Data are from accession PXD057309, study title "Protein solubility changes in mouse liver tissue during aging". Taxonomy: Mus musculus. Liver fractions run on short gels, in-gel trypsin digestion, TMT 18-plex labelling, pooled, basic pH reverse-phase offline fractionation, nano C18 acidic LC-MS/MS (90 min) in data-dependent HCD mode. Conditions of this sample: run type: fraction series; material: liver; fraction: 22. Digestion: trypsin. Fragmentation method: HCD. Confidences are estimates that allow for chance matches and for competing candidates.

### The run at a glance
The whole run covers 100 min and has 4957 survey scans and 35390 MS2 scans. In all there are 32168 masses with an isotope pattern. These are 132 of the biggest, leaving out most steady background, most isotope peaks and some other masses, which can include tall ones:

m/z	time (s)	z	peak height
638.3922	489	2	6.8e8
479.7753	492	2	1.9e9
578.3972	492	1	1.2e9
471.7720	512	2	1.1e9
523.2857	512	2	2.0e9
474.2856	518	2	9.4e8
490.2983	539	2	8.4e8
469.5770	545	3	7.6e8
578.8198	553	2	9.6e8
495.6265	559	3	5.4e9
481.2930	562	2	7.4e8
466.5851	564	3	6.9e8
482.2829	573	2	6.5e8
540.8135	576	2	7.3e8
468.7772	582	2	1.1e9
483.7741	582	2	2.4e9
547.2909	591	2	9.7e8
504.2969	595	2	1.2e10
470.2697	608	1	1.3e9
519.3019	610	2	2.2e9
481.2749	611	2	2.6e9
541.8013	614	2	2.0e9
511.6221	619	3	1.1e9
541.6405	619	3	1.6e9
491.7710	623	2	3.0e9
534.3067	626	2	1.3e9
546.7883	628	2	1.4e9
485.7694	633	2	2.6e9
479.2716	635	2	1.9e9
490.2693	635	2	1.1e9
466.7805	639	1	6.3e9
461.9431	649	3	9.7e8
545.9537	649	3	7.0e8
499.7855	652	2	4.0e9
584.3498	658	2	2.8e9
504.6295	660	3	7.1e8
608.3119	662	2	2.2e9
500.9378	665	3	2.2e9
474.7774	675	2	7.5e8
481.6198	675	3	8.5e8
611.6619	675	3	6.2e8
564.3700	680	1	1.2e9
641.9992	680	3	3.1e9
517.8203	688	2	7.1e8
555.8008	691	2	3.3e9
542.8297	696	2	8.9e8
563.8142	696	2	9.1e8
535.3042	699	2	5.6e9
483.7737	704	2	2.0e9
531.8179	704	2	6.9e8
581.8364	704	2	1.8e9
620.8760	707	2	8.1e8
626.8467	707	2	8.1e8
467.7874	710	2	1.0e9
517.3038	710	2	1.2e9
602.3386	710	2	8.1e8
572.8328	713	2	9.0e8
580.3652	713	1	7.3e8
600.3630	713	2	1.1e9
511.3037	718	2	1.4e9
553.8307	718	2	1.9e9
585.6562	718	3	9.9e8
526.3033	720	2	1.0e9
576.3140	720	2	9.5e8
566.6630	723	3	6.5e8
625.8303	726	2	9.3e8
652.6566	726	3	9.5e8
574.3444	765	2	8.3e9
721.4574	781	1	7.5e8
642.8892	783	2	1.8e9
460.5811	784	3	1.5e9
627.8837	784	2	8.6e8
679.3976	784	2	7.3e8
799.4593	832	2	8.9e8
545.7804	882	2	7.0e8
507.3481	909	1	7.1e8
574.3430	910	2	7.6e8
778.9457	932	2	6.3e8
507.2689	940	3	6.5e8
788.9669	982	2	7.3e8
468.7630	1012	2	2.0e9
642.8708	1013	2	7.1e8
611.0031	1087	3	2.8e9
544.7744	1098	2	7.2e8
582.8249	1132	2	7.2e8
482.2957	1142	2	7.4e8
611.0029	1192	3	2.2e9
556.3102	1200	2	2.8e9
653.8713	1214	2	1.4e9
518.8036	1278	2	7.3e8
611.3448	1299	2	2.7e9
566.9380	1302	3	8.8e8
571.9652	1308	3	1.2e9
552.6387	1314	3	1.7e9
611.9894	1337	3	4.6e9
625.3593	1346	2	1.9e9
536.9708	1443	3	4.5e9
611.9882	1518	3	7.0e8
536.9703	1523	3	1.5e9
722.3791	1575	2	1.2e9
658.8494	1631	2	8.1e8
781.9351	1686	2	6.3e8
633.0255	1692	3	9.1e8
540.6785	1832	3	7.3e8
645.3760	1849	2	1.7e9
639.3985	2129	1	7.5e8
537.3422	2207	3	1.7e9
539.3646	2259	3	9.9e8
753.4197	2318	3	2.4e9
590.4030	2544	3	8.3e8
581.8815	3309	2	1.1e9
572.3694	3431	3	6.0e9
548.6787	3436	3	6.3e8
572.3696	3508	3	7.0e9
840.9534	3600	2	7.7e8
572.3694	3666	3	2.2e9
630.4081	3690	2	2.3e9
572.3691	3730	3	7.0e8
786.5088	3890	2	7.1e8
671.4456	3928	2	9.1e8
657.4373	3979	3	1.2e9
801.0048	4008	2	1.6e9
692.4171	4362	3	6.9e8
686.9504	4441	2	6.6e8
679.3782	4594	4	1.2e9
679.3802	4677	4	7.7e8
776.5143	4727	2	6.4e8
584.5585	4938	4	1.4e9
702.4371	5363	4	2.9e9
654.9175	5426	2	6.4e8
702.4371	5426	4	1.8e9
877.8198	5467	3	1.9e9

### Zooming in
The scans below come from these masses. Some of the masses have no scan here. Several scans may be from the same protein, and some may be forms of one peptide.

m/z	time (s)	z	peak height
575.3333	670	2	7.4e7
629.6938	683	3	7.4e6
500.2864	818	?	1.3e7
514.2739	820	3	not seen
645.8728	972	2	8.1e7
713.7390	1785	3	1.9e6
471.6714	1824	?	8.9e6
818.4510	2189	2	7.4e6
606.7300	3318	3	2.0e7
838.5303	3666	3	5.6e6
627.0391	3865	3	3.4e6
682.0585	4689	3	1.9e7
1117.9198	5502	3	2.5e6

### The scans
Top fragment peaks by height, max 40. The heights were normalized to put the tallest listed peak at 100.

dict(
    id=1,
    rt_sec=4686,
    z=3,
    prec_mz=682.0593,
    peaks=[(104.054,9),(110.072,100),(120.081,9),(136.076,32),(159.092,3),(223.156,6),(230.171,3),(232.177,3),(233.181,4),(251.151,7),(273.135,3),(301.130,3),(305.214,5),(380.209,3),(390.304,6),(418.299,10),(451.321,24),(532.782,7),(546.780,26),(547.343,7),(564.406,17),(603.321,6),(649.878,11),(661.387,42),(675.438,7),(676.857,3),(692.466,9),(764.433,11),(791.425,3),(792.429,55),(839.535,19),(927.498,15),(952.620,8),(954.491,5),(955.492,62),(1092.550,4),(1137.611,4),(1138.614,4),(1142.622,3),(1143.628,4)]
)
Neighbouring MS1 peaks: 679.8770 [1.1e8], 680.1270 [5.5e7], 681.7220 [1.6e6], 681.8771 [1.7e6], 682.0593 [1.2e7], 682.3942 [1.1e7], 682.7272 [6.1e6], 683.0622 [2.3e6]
Peak identities: 110.072 -> imm. H | 955.492 -> b5 | 792.429 -> b4 | 661.387 -> b3 | 136.076 -> imm. Y | 546.780 -> b6^2+ | 451.321 -> y1 | 839.535 -> y4 | 564.406 -> y2 | 927.498 -> a5 | 764.433 -> a4 | 418.299 -> b1 | 104.054 -> imm. M | 692.466 -> y3 | 120.081 -> imm. F | 952.620 -> y5 | 547.343 -> b2 | 251.151 -> internal HL | 675.438 -> y3-NH3 | 603.321 -> b7^2+ | 223.156 -> internal HL-CO | 390.304 -> a1 | 305.214 -> intact tag | 1092.550 -> b6 | 301.130 -> internal YH | 273.135 -> internal YH-CO | 676.857 -> b8^2+
Peptide call: [+304.2071]-LENMYHLFQLK[+304.2071] (0.99)
From: Spectrin beta chain, erythrocytic (Sptb, P15508)

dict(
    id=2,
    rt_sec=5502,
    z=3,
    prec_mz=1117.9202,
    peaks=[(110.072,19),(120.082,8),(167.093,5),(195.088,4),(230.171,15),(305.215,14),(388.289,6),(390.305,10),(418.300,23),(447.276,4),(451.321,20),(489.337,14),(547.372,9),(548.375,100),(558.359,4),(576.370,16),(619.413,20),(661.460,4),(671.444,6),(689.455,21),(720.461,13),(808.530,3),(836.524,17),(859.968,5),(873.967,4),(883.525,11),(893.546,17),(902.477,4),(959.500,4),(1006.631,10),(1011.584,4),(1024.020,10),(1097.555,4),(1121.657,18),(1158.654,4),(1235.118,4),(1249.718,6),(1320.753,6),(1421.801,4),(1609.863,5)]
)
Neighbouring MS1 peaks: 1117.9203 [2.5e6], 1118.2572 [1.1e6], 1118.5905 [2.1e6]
Peak identities: 548.375 -> y2 | 418.300 -> b1 | 689.455 -> b4 | 451.321 -> y1 | 619.413 -> y3 | 110.072 -> imm. H | 1121.657 -> b8 | 893.546 -> b6 | 836.524 -> b5 | 576.370 -> b3 | 305.215 -> intact tag | 489.337 -> b2 | 720.461 -> y4 | 883.525 -> y5 | 1024.020 -> b17^2+ | 390.305 -> a1 | 1006.631 -> b7 | 120.082 -> imm. F | 671.444 -> b4-H2O | 1249.718 -> b9 | 1320.753 -> b10 | 167.093 -> internal GH-CO | 1609.863 -> b13 | 661.460 -> a4 | 195.088 -> internal GH | 1235.118 -> b20^2+ | 959.500 -> b16^2+ | 558.359 -> b3-H2O | 1097.555 -> b18^2+ | 1421.801 -> b11 | 873.967 -> b14^2+ | 1158.654 -> y7 | 902.477 -> b15^2+ | 1011.584 -> y6 | 808.530 -> a5
Peptide call: [+304.2071]-LASLFGLDQATMGHGNEFFQYTAPK[+304.2071] (0.99)
From: FK506-binding protein 15 (Fkbp15, Q6P9Q6)

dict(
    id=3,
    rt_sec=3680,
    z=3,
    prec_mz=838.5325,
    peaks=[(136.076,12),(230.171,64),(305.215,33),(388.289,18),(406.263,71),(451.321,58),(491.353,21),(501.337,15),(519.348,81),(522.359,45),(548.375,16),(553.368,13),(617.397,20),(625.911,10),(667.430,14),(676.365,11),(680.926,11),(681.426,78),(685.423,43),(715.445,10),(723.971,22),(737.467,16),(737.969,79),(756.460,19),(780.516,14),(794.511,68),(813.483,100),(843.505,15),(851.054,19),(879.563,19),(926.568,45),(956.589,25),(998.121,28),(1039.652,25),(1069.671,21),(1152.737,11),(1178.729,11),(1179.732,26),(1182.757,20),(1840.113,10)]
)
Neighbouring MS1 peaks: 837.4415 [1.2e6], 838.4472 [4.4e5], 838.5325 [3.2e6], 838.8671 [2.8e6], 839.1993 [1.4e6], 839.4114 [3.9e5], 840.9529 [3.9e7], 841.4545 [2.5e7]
Peak identities: 813.483 -> y5 | 519.348 -> b2 | 737.969 -> b8^2+ | 681.426 -> b7^2+ | 406.263 -> b1 | 794.511 -> b9^2+ | 451.321 -> y1 | 522.359 -> y2 | 926.568 -> y6 | 685.423 -> y3 | 305.215 -> intact tag | 998.121 -> y13^2+ | 1039.652 -> y7 | 956.589 -> internal PGK[+304.2071]QQL | 491.353 -> a2 | 617.397 -> b6^2+ | 756.460 -> y4 | 851.054 -> b10^2+ | 879.563 -> b11^2+ | 843.505 -> internal PGK[+304.2071]QQ | 501.337 -> b2-H2O | 553.368 -> b5^2+ | 136.076 -> imm. Y | 1152.737 -> y8 | 715.445 -> internal PGK[+304.2071]Q
Peptide call: [+304.2071]-TIPGK[+304.2071]QQLLIGAYAK[+304.2071] (0.99)
From: T-complex protein 1 subunit eta (Cct7, P80313)

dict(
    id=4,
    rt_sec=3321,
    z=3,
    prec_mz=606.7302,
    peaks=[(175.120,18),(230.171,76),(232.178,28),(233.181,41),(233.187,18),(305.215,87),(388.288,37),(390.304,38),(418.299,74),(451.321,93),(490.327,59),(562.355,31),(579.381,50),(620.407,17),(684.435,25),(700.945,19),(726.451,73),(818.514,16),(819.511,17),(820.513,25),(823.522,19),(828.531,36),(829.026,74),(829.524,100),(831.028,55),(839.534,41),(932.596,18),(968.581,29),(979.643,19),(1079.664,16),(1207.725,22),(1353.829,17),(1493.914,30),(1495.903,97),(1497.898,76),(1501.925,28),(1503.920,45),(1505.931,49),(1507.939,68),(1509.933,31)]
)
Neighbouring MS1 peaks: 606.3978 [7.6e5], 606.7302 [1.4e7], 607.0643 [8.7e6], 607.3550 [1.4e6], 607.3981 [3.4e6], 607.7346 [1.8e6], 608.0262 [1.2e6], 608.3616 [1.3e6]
Peak identities: 451.321 -> y1 | 305.215 -> intact tag | 418.299 -> b1 | 726.451 -> y3 | 490.327 -> b3^2+ | 579.381 -> y2 | 839.534 -> y4 | 390.304 -> a1 | 562.355 -> y2-NH3 | 968.581 -> y5 | 684.435 -> b6^2+ | 979.643 -> b3 | 700.945 -> y6^2+ | 620.407 -> b5^2+
Peptide call: [+304.2071]-IK[+304.2071]ELFQK[+304.2071] (0.99)
From: Transmembrane 7 superfamily member 3 (Tm7sf3, Q9CRG1)

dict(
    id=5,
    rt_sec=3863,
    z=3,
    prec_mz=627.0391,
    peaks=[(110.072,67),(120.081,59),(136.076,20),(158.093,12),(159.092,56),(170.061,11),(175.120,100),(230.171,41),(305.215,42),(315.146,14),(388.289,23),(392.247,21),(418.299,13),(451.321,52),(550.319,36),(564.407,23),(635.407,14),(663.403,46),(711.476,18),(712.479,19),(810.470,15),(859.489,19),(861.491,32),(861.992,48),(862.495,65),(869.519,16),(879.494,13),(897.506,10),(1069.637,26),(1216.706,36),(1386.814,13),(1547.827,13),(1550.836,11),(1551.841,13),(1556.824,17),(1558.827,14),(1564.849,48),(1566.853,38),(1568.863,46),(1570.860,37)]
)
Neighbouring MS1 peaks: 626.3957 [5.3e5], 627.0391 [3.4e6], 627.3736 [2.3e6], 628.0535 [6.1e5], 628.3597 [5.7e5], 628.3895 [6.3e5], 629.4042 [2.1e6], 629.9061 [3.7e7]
Peak identities: 175.120 -> y1 | 120.081 -> imm. F | 663.403 -> b4 | 305.215 -> intact tag | 1216.706 -> y7 | 550.319 -> b3 | 1069.637 -> y6 | 392.247 -> b1 | 869.519 -> y4 | 810.470 -> b5 | 635.407 -> a4 | 879.494 -> b6-H2O | 1386.814 -> y9 | 158.093 -> y1-NH3 | 897.506 -> b6
Peptide call: [+304.2071]-STGIFSIFK[+304.2071]DR (0.99)
From: Maestro heat-like repeat-containing protein family member 1 (Mroh1, E0CZ22)

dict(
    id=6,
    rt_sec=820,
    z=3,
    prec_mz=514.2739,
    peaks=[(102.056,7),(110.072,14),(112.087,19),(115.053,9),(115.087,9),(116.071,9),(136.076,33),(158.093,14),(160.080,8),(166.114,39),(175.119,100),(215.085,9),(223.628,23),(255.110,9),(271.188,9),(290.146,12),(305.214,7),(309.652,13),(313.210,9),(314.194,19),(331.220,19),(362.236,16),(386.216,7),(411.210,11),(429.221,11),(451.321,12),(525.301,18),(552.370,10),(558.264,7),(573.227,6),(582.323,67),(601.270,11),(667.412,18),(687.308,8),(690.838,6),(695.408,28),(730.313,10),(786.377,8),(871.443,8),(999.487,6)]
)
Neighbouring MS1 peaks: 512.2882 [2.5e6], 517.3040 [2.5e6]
Peak identities: 175.119 -> y1 | 582.323 -> b3 | 166.114 -> y2^2+ | 136.076 -> imm. Y | 695.408 -> b4 | 223.628 -> y3^2+ | 314.194 -> y2-NH3 | 331.220 -> y2 | 112.087 -> imm. R-NH3 | 667.412 -> a4 | 525.301 -> b2 | 362.236 -> b1 | 158.093 -> y1-NH3 | 309.652 -> y5^2+ | 601.270 -> y5-NH3 | 429.221 -> y3-NH3 | 730.313 -> y6-NH3 | 313.210 -> y2-H2O | 102.056 -> imm. E | 305.214 -> intact tag | 999.487 -> y9-NH3
Peptide call: [+304.2071]-GYGLVEGDDRR (0.99)
From: Supervillin (Svil, Q8K4L3)

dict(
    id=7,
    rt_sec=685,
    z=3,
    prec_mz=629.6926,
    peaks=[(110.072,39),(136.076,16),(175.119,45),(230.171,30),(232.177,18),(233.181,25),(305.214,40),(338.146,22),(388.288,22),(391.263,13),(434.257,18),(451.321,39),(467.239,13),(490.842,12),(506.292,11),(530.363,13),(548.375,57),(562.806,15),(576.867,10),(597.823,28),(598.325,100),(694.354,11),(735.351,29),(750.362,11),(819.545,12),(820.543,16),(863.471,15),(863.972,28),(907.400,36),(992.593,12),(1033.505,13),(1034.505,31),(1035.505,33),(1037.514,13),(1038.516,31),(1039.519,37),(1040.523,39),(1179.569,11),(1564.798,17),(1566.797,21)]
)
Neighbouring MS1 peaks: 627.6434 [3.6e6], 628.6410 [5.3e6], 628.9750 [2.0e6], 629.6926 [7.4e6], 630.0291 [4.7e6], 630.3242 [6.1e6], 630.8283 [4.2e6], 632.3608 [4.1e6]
Peak identities: 548.375 -> y2 | 305.214 -> intact tag | 451.321 -> y1 | 907.400 -> b6 | 735.351 -> b4 | 434.257 -> b1 | 530.363 -> y2-H2O | 490.842 -> y3^2+ | 576.867 -> y5^2+
Peptide call: [+304.2071]-EGEDGDK[+304.2071]PK[+304.2071] (0.90)
From: Nucleolar protein 14 (Nop14, Q8R3N1)

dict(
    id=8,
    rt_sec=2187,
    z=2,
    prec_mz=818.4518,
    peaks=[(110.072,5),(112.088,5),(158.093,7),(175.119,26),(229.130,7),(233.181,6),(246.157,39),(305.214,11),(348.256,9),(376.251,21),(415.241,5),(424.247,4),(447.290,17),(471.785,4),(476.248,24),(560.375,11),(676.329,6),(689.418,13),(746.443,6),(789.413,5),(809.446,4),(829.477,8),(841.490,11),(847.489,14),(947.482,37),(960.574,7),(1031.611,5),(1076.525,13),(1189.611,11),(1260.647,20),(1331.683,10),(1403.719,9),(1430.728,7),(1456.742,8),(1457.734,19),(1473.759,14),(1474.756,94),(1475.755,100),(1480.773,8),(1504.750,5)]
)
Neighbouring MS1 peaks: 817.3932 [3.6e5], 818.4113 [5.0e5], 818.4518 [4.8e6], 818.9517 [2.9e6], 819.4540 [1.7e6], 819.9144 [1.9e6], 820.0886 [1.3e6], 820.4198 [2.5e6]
Peak identities: 246.157 -> y2 | 947.482 -> y9 | 175.119 -> y1 | 476.248 -> y4 | 376.251 -> b1 | 1260.647 -> y12 | 447.290 -> b2 | 847.489 -> b6 | 1076.525 -> y10 | 689.418 -> b4 | 560.375 -> b3 | 1189.611 -> y11 | 305.214 -> intact tag | 348.256 -> a1 | 829.477 -> b6-H2O | 158.093 -> y1-NH3 | 229.130 -> y2-NH3 | 960.574 -> b7 | 676.329 -> y6 | 746.443 -> b5 | 1031.611 -> b8 | 789.413 -> y7 | 112.088 -> imm. R-NH3 | 809.446 -> parent-H2O^2+
Peptide call: [+304.2071]-AALEGTLAETEAR (0.99)
From: Keratin, type I cytoskeletal 19 (Krt19, P19001) (or a close relative)

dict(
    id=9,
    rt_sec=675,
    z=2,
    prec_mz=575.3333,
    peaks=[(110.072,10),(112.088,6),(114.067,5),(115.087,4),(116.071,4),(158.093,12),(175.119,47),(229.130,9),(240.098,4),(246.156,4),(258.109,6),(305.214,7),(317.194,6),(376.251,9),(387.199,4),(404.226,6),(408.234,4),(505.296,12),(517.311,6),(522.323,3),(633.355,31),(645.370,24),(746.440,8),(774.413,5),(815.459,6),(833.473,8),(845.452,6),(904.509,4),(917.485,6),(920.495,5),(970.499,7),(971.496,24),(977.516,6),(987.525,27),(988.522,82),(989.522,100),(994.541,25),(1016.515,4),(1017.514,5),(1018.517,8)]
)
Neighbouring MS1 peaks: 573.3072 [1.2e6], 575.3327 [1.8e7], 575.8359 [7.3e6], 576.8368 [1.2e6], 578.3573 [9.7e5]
Peak identities: 175.119 -> y1 | 633.355 -> b3 | 645.370 -> y6 | 158.093 -> y1-NH3 | 505.296 -> b2 | 229.130 -> y2-NH3 | 376.251 -> b1 | 833.473 -> b5 | 746.440 -> b4 | 305.214 -> intact tag | 404.226 -> y4 | 517.311 -> y5 | 112.088 -> imm. R-NH3 | 317.194 -> y3 | 815.459 -> b5-H2O | 774.413 -> y7 | 246.156 -> y2 | 387.199 -> y4-NH3 | 904.509 -> b6
Peptide call: [+304.2071]-AEQLSAAR (0.99)
From: Spectrin beta chain, erythrocytic (Sptb, P15508)

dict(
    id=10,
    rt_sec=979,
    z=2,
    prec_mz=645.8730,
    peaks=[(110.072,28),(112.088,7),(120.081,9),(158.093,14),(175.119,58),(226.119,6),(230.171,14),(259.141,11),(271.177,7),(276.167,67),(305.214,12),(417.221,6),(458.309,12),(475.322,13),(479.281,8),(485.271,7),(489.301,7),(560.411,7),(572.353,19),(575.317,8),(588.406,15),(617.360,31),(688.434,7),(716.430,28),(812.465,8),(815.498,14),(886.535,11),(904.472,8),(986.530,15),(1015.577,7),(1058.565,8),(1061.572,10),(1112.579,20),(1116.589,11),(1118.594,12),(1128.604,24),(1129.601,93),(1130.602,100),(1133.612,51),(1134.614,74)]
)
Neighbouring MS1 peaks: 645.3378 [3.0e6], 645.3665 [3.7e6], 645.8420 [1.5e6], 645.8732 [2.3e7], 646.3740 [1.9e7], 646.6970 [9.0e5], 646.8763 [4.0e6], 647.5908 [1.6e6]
Peak identities: 276.167 -> y2 | 175.119 -> y1 | 617.360 -> b3 | 716.430 -> b4 | 815.498 -> b5 | 158.093 -> y1-NH3 | 305.214 -> intact tag | 259.141 -> y2-NH3 | 886.535 -> b6 | 575.317 -> y5 | 1015.577 -> b7 | 688.434 -> a4 | 489.301 -> b2 | 112.088 -> imm. R-NH3
Peptide call: [+304.2071]-PSQVVAETR (0.90); [+304.2071]-SSPQEAVLR (0.05)

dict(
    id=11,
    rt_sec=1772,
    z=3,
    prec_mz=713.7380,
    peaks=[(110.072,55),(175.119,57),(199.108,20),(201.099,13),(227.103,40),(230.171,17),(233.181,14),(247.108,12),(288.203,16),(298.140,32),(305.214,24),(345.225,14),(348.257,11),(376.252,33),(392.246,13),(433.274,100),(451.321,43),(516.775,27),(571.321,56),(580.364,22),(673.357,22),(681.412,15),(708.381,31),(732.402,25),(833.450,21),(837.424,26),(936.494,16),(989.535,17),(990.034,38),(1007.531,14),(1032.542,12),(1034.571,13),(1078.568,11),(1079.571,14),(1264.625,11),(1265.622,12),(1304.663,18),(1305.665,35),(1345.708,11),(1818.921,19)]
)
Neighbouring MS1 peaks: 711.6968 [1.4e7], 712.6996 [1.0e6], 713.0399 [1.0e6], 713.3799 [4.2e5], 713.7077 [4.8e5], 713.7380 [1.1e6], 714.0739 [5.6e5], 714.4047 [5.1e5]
Peak identities: 433.274 -> b1 | 451.321 -> y1 | 516.775 -> b6^2+ | 305.214 -> intact tag | 673.357 -> b9^2+ | 580.364 -> y2 | 681.412 -> y3 | 1032.542 -> b6 | 1345.708 -> b9
Peptide call: [+304.2071]-QAQREDALELTEK[+304.2071] (0.99)
From: Nucleolar protein 14 (Nop14, Q8R3N1)

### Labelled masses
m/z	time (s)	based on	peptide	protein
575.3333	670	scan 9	[+304.2071]-AEQLSAAR	Sptb
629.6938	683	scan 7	[+304.2071]-EGEDGDK[+304.2071]PK[+304.2071]	Nop14
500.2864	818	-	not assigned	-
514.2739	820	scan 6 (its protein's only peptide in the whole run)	[+304.2071]-GYGLVEGDDRR	Svil (rests on one peptide)
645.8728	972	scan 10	[+304.2071]-PSQVVAETR	-
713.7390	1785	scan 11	[+304.2071]-QAQREDALELTEK[+304.2071]	Nop14
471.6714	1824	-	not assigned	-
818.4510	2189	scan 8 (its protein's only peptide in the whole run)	[+304.2071]-AALEGTLAETEAR	Krt19 (or a close relative) (rests on one peptide)
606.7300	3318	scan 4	[+304.2071]-IK[+304.2071]ELFQK[+304.2071]	Tm7sf3
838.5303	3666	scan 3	[+304.2071]-TIPGK[+304.2071]QQLLIGAYAK[+304.2071]	Cct7
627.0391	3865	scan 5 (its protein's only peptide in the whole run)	[+304.2071]-STGIFSIFK[+304.2071]DR	Mroh1 (rests on one peptide)
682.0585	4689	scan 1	[+304.2071]-LENMYHLFQLK[+304.2071]	Sptb
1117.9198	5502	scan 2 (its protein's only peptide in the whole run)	[+304.2071]-LASLFGLDQATMGHGNEFFQYTAPK[+304.2071]	Fkbp15 (rests on one peptide)

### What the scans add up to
- Scans 1 and 9: 2 peptides of Spectrin beta chain, erythrocytic (Sptb, P15508). These scans cover residues 1364-1371 and 1678-1688 of its 2128 residues.
- Scans 7 and 11: 2 peptides of Nucleolar protein 14 (Nop14, Q8R3N1). These scans cover residues 177-185 and 206-218 of its 860 residues.